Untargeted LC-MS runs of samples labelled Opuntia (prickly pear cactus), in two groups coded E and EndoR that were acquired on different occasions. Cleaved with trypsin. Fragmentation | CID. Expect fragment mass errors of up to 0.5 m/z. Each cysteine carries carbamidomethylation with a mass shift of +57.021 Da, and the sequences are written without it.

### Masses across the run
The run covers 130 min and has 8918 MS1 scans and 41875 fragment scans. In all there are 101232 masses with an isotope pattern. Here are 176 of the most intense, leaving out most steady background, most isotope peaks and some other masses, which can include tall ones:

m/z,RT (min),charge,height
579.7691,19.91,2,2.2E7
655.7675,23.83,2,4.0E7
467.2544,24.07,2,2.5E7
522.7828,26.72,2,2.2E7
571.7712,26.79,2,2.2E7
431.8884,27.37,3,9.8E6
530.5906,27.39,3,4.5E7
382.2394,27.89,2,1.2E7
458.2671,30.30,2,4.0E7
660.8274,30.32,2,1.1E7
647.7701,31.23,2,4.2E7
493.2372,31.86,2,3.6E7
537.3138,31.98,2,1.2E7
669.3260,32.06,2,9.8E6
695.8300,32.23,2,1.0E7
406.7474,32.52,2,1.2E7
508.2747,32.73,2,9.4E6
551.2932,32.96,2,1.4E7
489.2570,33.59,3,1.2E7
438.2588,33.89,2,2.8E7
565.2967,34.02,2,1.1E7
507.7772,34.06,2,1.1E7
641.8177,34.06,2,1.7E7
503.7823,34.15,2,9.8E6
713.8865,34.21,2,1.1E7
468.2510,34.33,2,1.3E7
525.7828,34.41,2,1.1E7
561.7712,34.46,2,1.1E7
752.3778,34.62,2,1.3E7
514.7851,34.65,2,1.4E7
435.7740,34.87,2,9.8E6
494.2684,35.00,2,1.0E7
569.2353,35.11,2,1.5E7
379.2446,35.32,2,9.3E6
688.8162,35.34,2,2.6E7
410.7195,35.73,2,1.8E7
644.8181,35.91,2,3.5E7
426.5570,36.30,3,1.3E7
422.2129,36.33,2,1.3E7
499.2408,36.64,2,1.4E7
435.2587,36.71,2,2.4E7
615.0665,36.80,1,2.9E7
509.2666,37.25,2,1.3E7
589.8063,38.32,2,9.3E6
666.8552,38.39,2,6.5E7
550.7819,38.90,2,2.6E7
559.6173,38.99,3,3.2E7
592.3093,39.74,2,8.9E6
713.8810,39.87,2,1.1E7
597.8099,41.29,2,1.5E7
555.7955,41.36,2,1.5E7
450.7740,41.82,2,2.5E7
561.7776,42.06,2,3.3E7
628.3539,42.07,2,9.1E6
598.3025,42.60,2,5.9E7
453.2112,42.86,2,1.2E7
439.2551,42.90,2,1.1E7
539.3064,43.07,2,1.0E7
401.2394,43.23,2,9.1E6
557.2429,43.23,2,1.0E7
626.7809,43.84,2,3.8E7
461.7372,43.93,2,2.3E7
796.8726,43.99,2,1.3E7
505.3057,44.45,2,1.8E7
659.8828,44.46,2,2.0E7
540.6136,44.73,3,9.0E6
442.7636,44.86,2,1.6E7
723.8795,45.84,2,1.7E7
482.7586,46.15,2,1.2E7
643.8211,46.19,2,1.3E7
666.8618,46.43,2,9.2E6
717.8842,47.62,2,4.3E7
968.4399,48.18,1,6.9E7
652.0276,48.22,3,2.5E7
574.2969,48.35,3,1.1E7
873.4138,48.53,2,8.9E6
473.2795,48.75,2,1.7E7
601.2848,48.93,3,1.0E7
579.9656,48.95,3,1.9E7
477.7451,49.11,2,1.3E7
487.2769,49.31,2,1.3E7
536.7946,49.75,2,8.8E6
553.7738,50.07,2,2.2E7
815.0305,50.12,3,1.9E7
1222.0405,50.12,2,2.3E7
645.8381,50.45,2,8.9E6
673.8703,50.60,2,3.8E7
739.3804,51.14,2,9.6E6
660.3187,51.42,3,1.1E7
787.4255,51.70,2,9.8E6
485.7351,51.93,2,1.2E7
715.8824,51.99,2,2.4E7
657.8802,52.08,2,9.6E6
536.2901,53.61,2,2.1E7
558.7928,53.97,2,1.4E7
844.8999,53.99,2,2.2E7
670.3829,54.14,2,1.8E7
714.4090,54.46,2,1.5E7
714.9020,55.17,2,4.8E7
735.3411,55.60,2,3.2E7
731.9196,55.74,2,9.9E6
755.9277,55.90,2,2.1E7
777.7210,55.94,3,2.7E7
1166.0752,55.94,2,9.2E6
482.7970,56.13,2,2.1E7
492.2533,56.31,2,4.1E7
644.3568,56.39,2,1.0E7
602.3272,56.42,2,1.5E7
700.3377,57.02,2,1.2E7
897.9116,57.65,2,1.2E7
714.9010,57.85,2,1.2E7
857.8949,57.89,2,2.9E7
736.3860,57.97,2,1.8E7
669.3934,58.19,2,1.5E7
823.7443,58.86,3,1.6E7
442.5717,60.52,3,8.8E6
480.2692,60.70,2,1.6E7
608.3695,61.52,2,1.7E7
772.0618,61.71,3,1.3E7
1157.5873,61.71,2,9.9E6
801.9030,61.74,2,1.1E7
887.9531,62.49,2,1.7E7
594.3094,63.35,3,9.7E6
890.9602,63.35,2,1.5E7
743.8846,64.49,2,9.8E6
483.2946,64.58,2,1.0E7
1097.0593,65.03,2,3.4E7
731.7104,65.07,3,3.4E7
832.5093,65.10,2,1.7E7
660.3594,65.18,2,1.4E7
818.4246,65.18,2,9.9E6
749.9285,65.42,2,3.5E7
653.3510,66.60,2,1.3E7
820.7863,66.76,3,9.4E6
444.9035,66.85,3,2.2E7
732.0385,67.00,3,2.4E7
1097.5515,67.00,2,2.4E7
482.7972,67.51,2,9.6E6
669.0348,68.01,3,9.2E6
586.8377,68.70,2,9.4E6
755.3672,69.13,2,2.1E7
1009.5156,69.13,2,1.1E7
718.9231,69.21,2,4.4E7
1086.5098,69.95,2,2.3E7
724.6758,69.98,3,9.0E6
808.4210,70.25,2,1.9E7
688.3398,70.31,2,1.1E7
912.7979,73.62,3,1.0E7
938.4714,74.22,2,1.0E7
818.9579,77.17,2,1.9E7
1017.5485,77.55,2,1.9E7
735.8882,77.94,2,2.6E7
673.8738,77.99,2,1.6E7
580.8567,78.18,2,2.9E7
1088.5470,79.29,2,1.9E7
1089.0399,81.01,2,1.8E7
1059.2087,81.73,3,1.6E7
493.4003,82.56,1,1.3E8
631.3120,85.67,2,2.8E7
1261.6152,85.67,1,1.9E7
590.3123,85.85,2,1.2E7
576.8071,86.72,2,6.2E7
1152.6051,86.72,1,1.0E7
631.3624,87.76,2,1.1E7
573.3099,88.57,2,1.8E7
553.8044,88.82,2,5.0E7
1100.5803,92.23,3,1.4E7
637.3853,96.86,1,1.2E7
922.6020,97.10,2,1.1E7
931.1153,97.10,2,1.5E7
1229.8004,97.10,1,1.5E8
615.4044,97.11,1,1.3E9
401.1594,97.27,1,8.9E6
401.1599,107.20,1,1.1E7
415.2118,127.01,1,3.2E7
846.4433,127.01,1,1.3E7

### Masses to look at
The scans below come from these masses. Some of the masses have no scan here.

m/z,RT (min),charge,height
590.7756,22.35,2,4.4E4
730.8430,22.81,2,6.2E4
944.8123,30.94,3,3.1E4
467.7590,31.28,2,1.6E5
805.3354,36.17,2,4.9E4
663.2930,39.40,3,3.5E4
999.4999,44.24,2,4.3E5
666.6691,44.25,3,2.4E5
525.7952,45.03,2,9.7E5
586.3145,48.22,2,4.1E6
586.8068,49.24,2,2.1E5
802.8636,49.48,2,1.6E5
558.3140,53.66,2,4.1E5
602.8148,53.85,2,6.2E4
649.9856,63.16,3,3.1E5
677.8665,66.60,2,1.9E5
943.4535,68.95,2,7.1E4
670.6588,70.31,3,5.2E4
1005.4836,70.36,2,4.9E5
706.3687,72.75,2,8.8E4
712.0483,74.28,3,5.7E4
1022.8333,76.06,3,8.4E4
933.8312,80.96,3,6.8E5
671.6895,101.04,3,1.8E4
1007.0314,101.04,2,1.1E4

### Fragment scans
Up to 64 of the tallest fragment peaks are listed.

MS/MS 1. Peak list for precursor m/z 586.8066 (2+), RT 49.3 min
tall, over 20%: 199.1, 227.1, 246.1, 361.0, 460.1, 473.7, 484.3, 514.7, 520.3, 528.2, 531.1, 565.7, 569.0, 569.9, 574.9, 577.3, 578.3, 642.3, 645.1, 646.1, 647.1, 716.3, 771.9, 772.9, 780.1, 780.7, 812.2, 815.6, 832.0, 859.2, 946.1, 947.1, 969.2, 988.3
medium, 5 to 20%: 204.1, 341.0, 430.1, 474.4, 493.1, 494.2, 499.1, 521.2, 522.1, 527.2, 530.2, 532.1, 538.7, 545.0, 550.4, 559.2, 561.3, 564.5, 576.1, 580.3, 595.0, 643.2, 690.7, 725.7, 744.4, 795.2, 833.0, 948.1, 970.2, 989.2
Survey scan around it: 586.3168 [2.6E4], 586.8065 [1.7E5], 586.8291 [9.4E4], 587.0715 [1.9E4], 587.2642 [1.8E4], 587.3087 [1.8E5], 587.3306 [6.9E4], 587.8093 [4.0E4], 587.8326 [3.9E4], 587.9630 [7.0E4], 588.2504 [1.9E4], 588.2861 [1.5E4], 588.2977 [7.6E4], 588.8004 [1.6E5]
First choice: LINWDAVN(deam)AR
Match confidence: confident, 98%
What each peak is:
m/z 199.1: a2
m/z 227.1: b2
m/z 246.1: y2
m/z 341.0: b3
m/z 361.0: y3
m/z 460.1: y4
m/z 473.7: y8++
m/z 499.1: a4
m/z 527.2: b4
m/z 530.2: y9++
m/z 531.1: y5
m/z 532.1: y5 isotope
m/z 642.3: b5
m/z 643.2: b5 isotope
m/z 646.1: y6
m/z 647.1: y6 isotope
m/z 795.2: b7-NH3
m/z 812.2: b7
m/z 946.1: y8
m/z 947.1: y8 isotope

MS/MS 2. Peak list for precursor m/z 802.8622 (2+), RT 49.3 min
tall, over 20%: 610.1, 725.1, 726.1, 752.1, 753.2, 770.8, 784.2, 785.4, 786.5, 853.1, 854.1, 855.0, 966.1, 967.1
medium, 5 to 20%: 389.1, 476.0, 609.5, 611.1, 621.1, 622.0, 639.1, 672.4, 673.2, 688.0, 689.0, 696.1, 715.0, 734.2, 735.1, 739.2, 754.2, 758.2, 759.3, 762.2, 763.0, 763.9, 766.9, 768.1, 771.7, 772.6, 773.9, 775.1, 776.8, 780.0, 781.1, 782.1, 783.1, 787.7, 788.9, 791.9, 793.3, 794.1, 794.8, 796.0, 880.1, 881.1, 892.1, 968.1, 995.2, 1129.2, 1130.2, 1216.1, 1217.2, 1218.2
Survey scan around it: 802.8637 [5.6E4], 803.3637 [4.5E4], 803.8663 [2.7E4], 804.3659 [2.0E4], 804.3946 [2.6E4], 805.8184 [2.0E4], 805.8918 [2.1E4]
First choice: M(ox)LQSYLGADCFQR
Match confidence: confident, 99%
What each peak is:
m/z 389.1: b3
m/z 476.0: b4
m/z 610.1: y4
m/z 621.1: b5-H2O
m/z 639.1: b5
m/z 672.4: y11++
m/z 725.1: y5
m/z 726.1: y5 isotope
m/z 734.2: b6-H2O
m/z 735.1: b6-NH3
m/z 752.1: b6
m/z 853.1: y7
m/z 854.1: y7 isotope
m/z 880.1: b8
m/z 966.1: y8
m/z 995.2: b9
m/z 1129.2: y9
m/z 1130.2: y9 isotope

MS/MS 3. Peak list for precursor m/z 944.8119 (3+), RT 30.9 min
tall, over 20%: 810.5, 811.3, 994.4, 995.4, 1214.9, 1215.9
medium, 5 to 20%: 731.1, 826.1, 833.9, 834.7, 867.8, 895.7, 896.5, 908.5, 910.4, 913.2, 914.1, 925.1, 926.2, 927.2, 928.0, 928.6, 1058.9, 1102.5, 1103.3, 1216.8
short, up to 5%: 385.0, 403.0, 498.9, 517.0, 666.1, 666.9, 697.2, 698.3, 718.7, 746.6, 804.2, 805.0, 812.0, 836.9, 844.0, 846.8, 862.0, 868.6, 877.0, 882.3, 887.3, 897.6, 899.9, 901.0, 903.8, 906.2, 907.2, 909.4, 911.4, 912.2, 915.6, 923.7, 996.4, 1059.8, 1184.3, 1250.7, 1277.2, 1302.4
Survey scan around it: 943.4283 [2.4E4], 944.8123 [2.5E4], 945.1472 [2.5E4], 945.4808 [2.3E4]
First choice: TETAPQSEPQAQAVAQPKPEVNSAPQK at M+1
Match confidence: probable, 90%
What each peak is:
m/z 698.3: b7-NH3
m/z 810.5: y23+++ or b16-H2O++
m/z 867.8: b17++ or y25+++
m/z 994.4: y19++
m/z 1058.9: y20++
m/z 1102.5: y21++
m/z 1214.9: y23++

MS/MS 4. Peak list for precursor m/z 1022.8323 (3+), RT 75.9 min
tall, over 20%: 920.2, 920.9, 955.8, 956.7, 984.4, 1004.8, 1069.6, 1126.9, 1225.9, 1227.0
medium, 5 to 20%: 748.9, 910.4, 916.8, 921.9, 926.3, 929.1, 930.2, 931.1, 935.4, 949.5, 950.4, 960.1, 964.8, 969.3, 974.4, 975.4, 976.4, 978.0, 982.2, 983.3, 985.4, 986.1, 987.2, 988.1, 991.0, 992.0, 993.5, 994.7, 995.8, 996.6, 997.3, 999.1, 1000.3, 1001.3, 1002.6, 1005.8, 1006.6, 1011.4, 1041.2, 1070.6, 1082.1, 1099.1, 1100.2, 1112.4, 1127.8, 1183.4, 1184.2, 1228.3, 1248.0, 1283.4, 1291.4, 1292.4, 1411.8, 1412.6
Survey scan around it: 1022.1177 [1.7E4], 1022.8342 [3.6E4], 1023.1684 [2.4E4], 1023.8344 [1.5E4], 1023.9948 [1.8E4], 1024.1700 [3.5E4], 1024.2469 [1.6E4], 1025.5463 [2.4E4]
First choice: SNPWSELDGLQPETTIINEHLGNINM(ox)K
Match confidence: probable, 90%
What each peak is:
m/z 920.9: y16++
m/z 955.8: y25+++
m/z 969.3: b9-NH3
m/z 984.4: y17++
m/z 1041.2: y18++
m/z 1069.6: y19++
m/z 1248.0: y22++
m/z 1411.8: y12
m/z 1412.6: y12 isotope

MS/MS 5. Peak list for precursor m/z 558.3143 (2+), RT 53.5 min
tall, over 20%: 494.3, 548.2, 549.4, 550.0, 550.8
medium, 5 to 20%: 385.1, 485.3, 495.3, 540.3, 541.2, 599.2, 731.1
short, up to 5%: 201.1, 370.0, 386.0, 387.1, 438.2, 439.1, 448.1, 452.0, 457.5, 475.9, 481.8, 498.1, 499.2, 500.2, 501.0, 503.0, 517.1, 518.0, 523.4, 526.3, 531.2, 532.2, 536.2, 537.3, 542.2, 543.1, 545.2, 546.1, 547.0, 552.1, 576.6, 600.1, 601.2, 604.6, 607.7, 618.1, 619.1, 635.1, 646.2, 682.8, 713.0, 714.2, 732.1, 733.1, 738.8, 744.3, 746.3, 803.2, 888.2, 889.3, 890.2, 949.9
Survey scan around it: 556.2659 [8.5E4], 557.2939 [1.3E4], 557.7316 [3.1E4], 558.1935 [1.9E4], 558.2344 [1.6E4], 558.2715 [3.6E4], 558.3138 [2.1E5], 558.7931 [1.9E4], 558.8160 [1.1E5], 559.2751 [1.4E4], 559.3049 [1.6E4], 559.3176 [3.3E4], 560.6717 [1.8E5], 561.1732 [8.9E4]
First choice: GAPSGFTLPIR
Match confidence: confident, 99%
What each peak is:
m/z 385.1: y3
m/z 386.0: y3 isotope
m/z 494.3: y9++
m/z 498.1: y4
m/z 499.2: y4 isotope
m/z 517.1: b6
m/z 518.0: b6 isotope
m/z 549.4: prec-H2O++
m/z 550.0: prec-NH3++
m/z 599.2: y5
m/z 618.1: b7
m/z 731.1: b8
m/z 732.1: b8 isotope
m/z 746.3: y6
m/z 803.2: y7

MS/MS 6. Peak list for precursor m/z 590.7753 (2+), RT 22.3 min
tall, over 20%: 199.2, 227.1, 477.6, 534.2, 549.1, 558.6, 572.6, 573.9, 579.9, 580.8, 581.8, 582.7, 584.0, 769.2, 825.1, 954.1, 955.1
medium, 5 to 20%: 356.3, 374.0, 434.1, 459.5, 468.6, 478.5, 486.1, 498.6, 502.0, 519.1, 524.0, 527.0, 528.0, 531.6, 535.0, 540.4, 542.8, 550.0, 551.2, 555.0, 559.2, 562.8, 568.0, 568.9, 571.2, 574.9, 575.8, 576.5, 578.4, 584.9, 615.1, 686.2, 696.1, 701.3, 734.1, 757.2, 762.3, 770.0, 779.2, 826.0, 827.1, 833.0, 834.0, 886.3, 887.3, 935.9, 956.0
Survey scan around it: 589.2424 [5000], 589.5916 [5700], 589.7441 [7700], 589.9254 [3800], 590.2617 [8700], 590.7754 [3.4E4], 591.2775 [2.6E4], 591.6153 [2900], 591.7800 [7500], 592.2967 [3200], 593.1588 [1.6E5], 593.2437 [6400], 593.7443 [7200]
First choice: ILEEM(ox)DSAEK
Match confidence: confident, 99%
What each peak is:
m/z 199.2: a2
m/z 227.1: b2
m/z 356.3: b3
m/z 434.1: y4
m/z 477.6: y8++
m/z 534.2: y9++
m/z 549.1: y5
m/z 550.0: y5 isotope
m/z 581.8: prec-H2O++
m/z 696.1: y6
m/z 825.1: y7
m/z 826.0: y7 isotope
m/z 834.0: b7
m/z 954.1: y8
m/z 955.1: y8 isotope

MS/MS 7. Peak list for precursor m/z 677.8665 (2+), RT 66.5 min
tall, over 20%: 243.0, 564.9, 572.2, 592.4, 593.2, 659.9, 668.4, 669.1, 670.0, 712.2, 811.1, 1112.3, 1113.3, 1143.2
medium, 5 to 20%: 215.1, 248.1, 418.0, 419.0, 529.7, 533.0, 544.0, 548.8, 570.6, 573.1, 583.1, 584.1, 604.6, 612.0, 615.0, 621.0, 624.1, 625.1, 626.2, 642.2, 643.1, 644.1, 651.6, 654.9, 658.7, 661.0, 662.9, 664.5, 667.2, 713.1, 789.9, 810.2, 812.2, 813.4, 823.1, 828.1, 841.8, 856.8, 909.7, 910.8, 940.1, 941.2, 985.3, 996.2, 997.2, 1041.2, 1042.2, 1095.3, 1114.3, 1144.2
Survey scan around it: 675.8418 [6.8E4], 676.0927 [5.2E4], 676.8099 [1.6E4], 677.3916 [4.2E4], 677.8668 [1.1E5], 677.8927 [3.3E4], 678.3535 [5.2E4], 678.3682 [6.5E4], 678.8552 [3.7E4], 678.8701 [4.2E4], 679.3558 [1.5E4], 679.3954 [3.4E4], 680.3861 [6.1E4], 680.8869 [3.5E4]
First choice: IEATEVFFAVTK
Match confidence: confident, 99%
What each peak is:
m/z 215.1: a2
m/z 243.0: b2
m/z 248.1: y2
m/z 418.0: y4
m/z 544.0: b5
m/z 564.9: y5
m/z 612.0: y11-H2O++
m/z 621.0: y11++
m/z 643.1: b6
m/z 644.1: b6 isotope
m/z 668.4: prec-H2O++
m/z 712.2: y6
m/z 713.1: y6 isotope
m/z 811.1: y7
m/z 812.2: y7 isotope
m/z 940.1: y8
m/z 941.2: y8 isotope
m/z 1041.2: y9
m/z 1095.3: y10-NH3
m/z 1112.3: y10
m/z 1113.3: y10 isotope

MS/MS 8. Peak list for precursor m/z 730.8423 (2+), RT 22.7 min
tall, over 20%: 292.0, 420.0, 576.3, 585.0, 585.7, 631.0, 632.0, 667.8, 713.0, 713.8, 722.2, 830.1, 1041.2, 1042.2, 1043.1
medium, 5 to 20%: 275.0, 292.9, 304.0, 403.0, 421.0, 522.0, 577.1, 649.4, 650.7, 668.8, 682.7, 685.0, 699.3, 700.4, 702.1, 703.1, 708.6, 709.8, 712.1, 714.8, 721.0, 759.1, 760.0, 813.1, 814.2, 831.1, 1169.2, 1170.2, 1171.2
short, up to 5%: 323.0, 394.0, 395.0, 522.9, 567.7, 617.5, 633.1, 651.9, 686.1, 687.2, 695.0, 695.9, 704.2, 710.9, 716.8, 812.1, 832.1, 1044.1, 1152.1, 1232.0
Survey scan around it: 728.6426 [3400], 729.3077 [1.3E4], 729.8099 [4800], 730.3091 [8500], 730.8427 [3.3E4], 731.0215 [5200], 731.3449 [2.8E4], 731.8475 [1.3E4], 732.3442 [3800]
First choice: YQQPNAQPTEER
Match confidence: confident, 99%
What each peak is:
m/z 275.0: b2-NH3
m/z 292.0: b2
m/z 304.0: y2
m/z 403.0: b3-NH3
m/z 420.0: b3
m/z 585.0: y10++
m/z 631.0: y5 or b5
m/z 685.0: b6-NH3
m/z 702.1: b6
m/z 703.1: b6 isotope
m/z 759.1: y6
m/z 760.0: y6 isotope
m/z 813.1: b7-NH3 or y7-NH3
m/z 830.1: y7
m/z 831.1: y7 isotope
m/z 1041.2: y9
m/z 1042.2: y9 isotope

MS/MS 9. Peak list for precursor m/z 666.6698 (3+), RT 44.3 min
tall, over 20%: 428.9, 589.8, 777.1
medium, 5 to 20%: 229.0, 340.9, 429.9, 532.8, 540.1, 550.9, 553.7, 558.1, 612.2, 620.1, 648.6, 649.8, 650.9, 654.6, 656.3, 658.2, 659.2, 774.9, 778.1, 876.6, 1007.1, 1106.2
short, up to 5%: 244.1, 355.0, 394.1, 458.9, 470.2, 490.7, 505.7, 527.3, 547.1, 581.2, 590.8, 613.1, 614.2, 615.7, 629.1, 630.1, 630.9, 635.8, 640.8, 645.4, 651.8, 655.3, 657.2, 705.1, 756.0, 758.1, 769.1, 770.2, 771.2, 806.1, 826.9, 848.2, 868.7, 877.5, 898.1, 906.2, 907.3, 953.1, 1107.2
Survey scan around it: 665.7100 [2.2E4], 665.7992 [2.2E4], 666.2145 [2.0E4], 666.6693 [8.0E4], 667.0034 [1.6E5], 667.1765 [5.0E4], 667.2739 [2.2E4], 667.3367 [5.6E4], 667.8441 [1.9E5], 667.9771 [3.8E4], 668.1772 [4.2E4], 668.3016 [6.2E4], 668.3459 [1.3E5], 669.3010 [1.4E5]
First choice: VEVETAETQLETPTPEPK
Match confidence: confident, 99%
What each peak is:
m/z 229.0: b2
m/z 244.1: y2
m/z 470.2: y4
m/z 558.1: b5
m/z 876.6: y16-H2O++

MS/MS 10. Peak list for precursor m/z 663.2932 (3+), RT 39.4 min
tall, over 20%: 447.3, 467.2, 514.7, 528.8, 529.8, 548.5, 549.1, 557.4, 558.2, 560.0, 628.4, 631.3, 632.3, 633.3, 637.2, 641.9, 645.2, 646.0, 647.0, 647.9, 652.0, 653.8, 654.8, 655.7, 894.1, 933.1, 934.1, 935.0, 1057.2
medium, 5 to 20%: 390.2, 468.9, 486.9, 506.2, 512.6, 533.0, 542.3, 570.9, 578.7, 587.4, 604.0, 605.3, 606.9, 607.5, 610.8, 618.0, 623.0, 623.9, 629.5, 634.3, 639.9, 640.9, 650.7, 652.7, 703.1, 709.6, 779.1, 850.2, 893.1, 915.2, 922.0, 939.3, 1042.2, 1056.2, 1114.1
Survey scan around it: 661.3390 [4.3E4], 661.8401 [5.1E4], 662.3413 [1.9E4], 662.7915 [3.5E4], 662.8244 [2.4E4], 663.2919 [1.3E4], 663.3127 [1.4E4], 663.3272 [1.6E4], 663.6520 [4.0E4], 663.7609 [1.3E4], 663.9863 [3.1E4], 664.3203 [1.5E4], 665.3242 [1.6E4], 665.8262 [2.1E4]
First choice: unassigned

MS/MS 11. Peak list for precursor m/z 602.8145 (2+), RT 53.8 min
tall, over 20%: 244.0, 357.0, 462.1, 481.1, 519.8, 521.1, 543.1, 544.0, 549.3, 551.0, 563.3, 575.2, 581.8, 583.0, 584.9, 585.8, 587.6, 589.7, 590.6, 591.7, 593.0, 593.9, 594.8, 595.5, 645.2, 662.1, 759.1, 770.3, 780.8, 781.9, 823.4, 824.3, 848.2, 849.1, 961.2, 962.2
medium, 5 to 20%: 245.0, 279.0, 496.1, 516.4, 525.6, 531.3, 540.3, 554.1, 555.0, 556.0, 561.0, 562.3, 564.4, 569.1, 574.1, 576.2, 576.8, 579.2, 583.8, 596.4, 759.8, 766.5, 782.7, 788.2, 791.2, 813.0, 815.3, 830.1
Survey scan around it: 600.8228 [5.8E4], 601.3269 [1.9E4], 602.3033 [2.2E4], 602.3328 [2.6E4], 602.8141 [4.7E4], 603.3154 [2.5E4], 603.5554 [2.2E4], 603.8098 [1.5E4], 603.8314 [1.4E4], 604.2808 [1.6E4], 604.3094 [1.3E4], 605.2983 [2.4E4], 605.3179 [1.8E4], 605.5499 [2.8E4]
First choice: GWIGETVDSIK
Match confidence: probable, 85%
What each peak is:
m/z 244.0: b2
m/z 357.0: b3
m/z 462.1: y4
m/z 481.1: y9++
m/z 543.1: b5
m/z 561.0: y5
m/z 593.9: prec-H2O++
m/z 645.2: y6-NH3
m/z 662.1: y6
m/z 791.2: y7
m/z 848.2: y8
m/z 849.1: y8 isotope
m/z 961.2: y9

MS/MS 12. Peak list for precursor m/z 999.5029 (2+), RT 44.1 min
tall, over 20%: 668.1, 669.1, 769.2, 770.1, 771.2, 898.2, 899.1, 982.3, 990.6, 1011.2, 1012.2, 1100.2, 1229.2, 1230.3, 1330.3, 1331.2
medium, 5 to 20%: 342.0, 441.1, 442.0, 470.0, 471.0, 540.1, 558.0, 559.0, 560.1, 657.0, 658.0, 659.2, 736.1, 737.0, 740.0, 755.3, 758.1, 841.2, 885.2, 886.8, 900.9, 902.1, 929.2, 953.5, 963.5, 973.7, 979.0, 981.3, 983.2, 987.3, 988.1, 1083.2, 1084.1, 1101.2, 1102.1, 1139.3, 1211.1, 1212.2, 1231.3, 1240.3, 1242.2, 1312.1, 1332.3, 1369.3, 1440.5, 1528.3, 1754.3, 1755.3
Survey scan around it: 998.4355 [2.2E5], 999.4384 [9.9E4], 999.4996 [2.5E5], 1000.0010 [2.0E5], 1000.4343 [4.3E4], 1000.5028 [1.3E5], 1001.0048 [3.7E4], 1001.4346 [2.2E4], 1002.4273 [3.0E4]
First choice: VEVETAETQLETPTPEPK
Match confidence: confident, 99%
What each peak is:
m/z 470.0: y4
m/z 471.0: y4 isotope
m/z 540.1: b5-H2O
m/z 558.0: b5
m/z 668.1: y6
m/z 669.1: y6 isotope
m/z 740.0: b7-H2O
m/z 758.1: b7
m/z 769.2: y7
m/z 770.1: y7 isotope
m/z 841.2: b8-H2O
m/z 885.2: y16++
m/z 898.2: y8
m/z 899.1: y8 isotope
m/z 987.3: b9
m/z 990.6: prec-H2O++
m/z 1011.2: y9
m/z 1083.2: b10-NH3
m/z 1100.2: b10
m/z 1101.2: b10 isotope
m/z 1139.3: y10
m/z 1229.2: b11
m/z 1230.3: b11 isotope
m/z 1240.3: y11
m/z 1330.3: b12
m/z 1331.2: b12 isotope
m/z 1440.5: y13
m/z 1528.3: b14

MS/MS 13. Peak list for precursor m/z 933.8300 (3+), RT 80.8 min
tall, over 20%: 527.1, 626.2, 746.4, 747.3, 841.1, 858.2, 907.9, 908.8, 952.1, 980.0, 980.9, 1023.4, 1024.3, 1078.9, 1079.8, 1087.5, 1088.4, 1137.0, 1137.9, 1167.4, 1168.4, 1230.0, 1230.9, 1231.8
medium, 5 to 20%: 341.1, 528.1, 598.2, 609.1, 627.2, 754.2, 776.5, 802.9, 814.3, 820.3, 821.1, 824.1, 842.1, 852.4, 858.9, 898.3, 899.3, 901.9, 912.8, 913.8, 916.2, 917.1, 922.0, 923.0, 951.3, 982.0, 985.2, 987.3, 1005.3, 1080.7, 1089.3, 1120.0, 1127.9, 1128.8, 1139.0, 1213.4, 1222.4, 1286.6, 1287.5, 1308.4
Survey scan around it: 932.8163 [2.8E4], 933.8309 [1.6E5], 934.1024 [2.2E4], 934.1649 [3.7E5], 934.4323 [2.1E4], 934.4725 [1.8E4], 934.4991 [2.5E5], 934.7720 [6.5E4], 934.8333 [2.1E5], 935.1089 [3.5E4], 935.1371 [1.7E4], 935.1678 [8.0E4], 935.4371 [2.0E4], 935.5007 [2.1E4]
First choice: NLLWVQSGSPLIPLSEFREPEIM(ox)K
Match confidence: probable, 90%
What each peak is:
m/z 341.1: b3
m/z 527.1: b4
m/z 528.1: b4 isotope
m/z 609.1: b5-NH3
m/z 626.2: b5
m/z 627.2: b5 isotope
m/z 746.4: y12++
m/z 754.2: b6
m/z 802.9: y13++
m/z 841.1: b7
m/z 842.1: b7 isotope
m/z 858.2: y22+++
m/z 898.3: b8
m/z 907.9: y15++
m/z 951.3: y16++
m/z 980.0: y17++
m/z 985.2: b9
m/z 1023.4: y18++
m/z 1087.5: y19++
m/z 1137.0: y20++
m/z 1230.0: y21++
m/z 1286.6: y22++

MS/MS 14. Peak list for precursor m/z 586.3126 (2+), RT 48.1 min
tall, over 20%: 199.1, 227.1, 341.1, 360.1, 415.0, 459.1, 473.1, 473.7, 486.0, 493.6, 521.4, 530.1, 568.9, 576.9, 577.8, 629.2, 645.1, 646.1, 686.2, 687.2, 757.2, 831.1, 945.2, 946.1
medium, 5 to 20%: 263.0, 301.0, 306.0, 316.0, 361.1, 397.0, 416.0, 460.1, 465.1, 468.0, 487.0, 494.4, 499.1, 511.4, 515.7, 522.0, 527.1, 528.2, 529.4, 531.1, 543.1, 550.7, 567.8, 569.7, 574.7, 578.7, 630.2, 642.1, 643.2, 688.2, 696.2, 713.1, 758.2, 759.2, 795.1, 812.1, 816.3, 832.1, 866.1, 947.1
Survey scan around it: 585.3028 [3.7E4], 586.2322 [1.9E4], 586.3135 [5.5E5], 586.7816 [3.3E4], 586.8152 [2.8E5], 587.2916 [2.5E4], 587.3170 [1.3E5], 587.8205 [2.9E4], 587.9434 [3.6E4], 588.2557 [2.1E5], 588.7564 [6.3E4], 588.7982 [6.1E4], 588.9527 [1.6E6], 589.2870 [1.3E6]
Relative to scan 1, this peptide measures about 0.99 Da lighter. Recurring here: that scan's b2, b3, b4, b5 and b7.
First choice: LINWDAVNAR
Match confidence: probable, 95%
What each peak is:
m/z 199.1: a2
m/z 227.1: b2
m/z 341.1: b3
m/z 360.1: y3
m/z 361.1: y3 isotope
m/z 459.1: y4
m/z 460.1: y4 isotope
m/z 473.1: y8++
m/z 499.1: a4
m/z 527.1: b4
m/z 530.1: y5
m/z 531.1: y5 isotope
m/z 576.9: prec-H2O++
m/z 642.1: b5
m/z 643.2: b5 isotope
m/z 645.1: y6
m/z 646.1: y6 isotope
m/z 696.2: b6-NH3
m/z 713.1: b6
m/z 795.1: b7-NH3
m/z 812.1: b7
m/z 831.1: y7
m/z 832.1: y7 isotope
m/z 945.2: y8
m/z 946.1: y8 isotope

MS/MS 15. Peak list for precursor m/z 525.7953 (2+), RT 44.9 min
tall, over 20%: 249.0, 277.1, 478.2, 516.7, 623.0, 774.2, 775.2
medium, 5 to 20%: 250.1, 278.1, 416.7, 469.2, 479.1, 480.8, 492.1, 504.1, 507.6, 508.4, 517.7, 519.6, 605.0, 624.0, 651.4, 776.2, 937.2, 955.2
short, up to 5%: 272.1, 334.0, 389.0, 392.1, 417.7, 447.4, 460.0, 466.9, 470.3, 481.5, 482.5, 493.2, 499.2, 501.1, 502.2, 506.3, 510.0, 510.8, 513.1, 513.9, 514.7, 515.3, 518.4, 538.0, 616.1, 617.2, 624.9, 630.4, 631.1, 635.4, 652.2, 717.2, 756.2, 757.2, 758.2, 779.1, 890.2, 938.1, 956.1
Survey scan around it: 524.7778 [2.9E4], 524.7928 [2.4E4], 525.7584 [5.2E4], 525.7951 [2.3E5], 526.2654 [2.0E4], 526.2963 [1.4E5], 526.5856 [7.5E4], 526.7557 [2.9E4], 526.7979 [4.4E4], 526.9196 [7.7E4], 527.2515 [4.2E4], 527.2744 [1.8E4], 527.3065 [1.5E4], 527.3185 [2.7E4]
First choice: LYGTNLLEK
Match confidence: confident, 99%
What each peak is:
m/z 249.0: a2
m/z 277.1: b2
m/z 334.0: b3
m/z 389.0: y3
m/z 469.2: y8++
m/z 502.2: y4
m/z 516.7: prec-H2O++
m/z 616.1: y5
m/z 717.2: y6
m/z 774.2: y7

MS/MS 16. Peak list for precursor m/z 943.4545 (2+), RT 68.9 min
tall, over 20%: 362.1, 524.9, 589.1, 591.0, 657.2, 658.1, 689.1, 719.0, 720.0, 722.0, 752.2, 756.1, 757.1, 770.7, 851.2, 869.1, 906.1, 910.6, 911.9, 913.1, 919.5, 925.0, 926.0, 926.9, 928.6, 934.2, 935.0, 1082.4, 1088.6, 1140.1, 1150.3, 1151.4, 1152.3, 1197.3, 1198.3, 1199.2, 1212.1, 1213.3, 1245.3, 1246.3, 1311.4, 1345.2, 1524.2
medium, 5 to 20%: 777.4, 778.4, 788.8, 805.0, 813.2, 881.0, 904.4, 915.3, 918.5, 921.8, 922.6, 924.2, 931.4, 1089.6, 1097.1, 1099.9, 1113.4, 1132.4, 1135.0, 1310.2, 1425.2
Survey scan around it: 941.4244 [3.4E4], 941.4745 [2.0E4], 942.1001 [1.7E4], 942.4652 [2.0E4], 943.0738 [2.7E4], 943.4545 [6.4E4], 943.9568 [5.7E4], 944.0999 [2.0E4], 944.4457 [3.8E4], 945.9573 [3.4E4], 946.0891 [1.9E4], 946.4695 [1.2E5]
First choice: LFEADIGCEVYNLGTGK
Match confidence: confident, 99%
What each peak is:
m/z 362.1: y4 or a3
m/z 589.1: y6
m/z 689.1: b6
m/z 752.2: y7
m/z 813.2: y15++
m/z 851.2: y8
m/z 906.1: b8
m/z 934.2: prec-H2O++
m/z 1140.1: y10
m/z 1197.3: y11
m/z 1198.3: y11 isotope
m/z 1310.2: y12

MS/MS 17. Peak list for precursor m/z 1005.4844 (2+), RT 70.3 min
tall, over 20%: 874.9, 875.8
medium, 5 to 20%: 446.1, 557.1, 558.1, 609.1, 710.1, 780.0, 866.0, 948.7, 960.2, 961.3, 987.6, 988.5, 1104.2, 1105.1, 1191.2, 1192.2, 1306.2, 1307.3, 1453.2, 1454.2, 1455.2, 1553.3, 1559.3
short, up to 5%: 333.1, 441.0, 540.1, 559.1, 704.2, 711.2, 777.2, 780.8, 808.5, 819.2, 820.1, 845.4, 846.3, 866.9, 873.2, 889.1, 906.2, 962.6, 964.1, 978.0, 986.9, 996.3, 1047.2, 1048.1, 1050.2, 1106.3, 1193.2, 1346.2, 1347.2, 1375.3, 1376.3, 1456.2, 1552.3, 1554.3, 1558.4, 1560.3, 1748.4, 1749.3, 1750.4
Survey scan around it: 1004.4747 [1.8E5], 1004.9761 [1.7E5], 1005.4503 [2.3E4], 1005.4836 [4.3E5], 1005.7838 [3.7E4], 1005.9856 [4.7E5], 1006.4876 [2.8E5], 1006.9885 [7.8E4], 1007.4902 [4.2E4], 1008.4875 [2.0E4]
First choice: NFPVVFDSGSSYTYLASR
Match confidence: confident, 99%
What each peak is:
m/z 333.1: y3
m/z 441.0: b4-NH3
m/z 446.1: y4
m/z 540.1: b5-NH3
m/z 557.1: b5
m/z 609.1: y5
m/z 704.2: b6
m/z 710.1: y6
m/z 819.2: b7
m/z 820.1: b7 isotope
m/z 873.2: y7
m/z 874.9: y16++
m/z 889.1: b8-NH3
m/z 906.2: b8
m/z 960.2: y8
m/z 961.3: y8 isotope
m/z 996.3: prec-H2O++
m/z 1047.2: y9
m/z 1048.1: y9 isotope
m/z 1050.2: b10
m/z 1104.2: y10
m/z 1191.2: y11
m/z 1192.2: y11 isotope
m/z 1306.2: y12
m/z 1307.3: y12 isotope
m/z 1453.2: y13
m/z 1454.2: y13 isotope

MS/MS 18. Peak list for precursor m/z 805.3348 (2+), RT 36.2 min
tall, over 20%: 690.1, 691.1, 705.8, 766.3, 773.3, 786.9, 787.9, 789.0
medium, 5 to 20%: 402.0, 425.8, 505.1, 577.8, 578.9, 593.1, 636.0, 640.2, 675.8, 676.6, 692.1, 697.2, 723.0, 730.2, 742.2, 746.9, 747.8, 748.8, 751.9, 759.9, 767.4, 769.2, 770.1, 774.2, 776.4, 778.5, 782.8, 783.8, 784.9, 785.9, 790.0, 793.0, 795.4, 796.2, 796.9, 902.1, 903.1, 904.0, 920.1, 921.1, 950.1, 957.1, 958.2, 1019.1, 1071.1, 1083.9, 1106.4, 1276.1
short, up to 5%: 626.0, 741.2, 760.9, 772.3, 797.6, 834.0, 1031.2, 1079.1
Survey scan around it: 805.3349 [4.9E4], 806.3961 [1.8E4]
First choice: WM(ox)EENDVPGM(ox)VDR
Match confidence: probable, 90%
What each peak is:
m/z 593.1: y5
m/z 690.1: y6
m/z 691.1: y6 isotope
m/z 705.8: b5
m/z 793.0: a6
m/z 796.2: prec-H2O++
m/z 902.1: b7-H2O
m/z 903.1: b7-NH3
m/z 904.0: y8
m/z 920.1: b7
m/z 921.1: b7 isotope
m/z 1276.1: y11

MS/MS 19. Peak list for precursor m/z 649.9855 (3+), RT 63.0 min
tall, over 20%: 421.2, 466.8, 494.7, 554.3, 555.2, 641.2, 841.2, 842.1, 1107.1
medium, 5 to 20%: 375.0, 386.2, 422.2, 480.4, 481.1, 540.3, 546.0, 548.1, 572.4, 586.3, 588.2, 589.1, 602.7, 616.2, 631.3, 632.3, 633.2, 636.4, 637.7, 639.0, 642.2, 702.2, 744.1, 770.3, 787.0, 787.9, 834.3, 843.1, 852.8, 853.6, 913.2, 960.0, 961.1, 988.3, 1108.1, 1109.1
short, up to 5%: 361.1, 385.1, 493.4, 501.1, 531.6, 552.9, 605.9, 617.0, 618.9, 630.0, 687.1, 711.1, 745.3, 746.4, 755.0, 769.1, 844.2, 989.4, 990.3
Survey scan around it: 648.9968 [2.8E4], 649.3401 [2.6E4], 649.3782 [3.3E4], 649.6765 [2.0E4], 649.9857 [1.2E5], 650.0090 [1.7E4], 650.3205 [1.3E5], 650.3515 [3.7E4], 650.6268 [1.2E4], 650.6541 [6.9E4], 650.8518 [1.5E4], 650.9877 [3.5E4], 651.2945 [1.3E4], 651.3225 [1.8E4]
First choice: DGLHYNPYFPGGAIAMPK
Match confidence: probable, 90%
What each peak is:
m/z 421.2: y9++
m/z 481.1: b8++
m/z 494.7: y10++
m/z 554.3: b9++
m/z 586.3: b5
m/z 602.7: b10++
m/z 631.3: b11++
m/z 787.9: b15++
m/z 841.2: y9
m/z 842.1: y9 isotope

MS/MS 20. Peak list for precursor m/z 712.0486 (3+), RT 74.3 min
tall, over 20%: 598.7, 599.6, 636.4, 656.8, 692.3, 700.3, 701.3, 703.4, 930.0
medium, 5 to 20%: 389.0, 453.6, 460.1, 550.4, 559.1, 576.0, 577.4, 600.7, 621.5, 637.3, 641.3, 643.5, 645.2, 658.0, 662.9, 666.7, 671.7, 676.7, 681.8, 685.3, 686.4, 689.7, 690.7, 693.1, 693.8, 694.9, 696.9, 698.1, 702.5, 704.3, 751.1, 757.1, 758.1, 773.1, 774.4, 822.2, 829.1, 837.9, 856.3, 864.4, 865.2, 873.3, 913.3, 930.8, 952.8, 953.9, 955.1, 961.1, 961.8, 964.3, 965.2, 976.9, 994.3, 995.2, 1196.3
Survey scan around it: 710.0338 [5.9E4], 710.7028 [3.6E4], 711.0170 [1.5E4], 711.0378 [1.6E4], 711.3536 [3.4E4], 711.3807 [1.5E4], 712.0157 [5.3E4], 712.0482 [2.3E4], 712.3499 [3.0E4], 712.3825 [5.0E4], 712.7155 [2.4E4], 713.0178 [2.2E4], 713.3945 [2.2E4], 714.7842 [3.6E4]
First choice: RFPTLQNELAAAAYQALEK
Match confidence: confident, 99%
What each peak is:
m/z 389.0: y3
m/z 460.1: y4
m/z 550.4: b9++
m/z 621.5: b11++
m/z 656.8: b12++
m/z 692.3: b13++
m/z 751.1: y6
m/z 822.2: y7
m/z 837.9: b15++
m/z 873.3: b16++
m/z 930.0: b17++
m/z 964.3: y9
m/z 965.2: y9 isotope
m/z 994.3: b18++

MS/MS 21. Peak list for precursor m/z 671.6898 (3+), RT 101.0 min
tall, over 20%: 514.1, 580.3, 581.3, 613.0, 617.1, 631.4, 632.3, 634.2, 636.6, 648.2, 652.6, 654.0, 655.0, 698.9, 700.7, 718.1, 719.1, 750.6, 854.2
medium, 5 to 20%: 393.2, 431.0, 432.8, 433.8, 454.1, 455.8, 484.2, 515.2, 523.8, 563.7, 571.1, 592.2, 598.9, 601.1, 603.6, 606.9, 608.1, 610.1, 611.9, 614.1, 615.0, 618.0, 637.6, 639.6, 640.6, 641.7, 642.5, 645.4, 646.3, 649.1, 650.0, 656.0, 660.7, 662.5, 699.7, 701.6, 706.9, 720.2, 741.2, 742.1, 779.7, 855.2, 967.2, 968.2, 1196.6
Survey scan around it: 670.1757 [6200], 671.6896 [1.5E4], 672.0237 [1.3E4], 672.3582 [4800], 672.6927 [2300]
First choice: GLDDIVQILNDVTGNLDAK
Match confidence: probable, 90%
What each peak is:
m/z 484.2: b9++
m/z 514.1: b5
m/z 523.8: y10++
m/z 580.3: y11++
m/z 598.9: b11++
m/z 613.0: b6
m/z 614.1: b6 isotope
m/z 617.1: y6
m/z 636.6: y12++
m/z 648.2: b12++
m/z 698.9: b13++
m/z 700.7: y13++
m/z 718.1: y7
m/z 719.1: y7 isotope
m/z 741.2: b7
m/z 742.1: b7 isotope
m/z 750.6: y14++
m/z 854.2: b8
m/z 967.2: b9
m/z 968.2: b9 isotope

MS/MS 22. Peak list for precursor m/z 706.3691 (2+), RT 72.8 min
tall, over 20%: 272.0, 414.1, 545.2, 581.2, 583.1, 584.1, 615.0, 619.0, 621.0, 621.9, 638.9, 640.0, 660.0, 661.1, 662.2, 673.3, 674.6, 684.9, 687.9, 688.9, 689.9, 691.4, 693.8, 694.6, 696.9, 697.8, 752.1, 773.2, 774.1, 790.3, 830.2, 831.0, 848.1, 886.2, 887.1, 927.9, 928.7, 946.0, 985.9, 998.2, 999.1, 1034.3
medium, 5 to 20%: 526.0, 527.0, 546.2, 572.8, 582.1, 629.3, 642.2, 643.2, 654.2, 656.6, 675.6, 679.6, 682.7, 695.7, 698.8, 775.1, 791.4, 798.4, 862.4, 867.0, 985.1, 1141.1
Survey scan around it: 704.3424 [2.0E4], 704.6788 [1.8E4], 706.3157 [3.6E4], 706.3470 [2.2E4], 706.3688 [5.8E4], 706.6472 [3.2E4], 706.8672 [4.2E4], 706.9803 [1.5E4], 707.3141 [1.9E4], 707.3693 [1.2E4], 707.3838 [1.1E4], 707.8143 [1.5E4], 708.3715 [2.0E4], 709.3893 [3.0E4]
First choice: SYQFIIDMPGLK
Match confidence: confident, 99%
What each peak is:
m/z 414.1: y4
m/z 526.0: b4
m/z 545.2: y5
m/z 581.2: y10++
m/z 621.0: b5-H2O
m/z 638.9: b5
m/z 640.0: b5 isotope
m/z 660.0: y6
m/z 661.1: y6 isotope
m/z 752.1: b6
m/z 773.2: y7
m/z 774.1: y7 isotope
m/z 867.0: b7
m/z 886.2: y8
m/z 998.2: b8

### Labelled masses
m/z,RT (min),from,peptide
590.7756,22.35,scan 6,ILEEM(ox)DSAEK
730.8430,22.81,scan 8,YQQPNAQPTEER
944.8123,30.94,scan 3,TETAPQSEPQAQAVAQPKPEVNSAPQK at M+1
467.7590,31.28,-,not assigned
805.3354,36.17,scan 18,WM(ox)EENDVPGM(ox)VDR
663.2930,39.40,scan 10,not assigned
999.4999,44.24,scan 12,VEVETAETQLETPTPEPK
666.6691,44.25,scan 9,VEVETAETQLETPTPEPK
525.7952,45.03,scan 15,LYGTNLLEK
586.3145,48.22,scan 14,LINWDAVNAR
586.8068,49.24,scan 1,LINWDAVN(deam)AR
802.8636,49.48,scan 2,M(ox)LQSYLGADCFQR
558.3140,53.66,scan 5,GAPSGFTLPIR
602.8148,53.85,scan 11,GWIGETVDSIK
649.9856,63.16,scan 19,DGLHYNPYFPGGAIAMPK
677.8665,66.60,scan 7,IEATEVFFAVTK
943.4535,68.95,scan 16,LFEADIGCEVYNLGTGK
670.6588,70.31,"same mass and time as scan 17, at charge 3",NFPVVFDSGSSYTYLASR
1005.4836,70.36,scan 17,NFPVVFDSGSSYTYLASR
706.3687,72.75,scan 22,SYQFIIDMPGLK
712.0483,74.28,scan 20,RFPTLQNELAAAAYQALEK
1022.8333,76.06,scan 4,SNPWSELDGLQPETTIINEHLGNINM(ox)K
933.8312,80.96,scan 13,NLLWVQSGSPLIPLSEFREPEIM(ox)K
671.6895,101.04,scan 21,GLDDIVQILNDVTGNLDAK
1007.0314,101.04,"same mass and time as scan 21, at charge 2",GLDDIVQILNDVTGNLDAK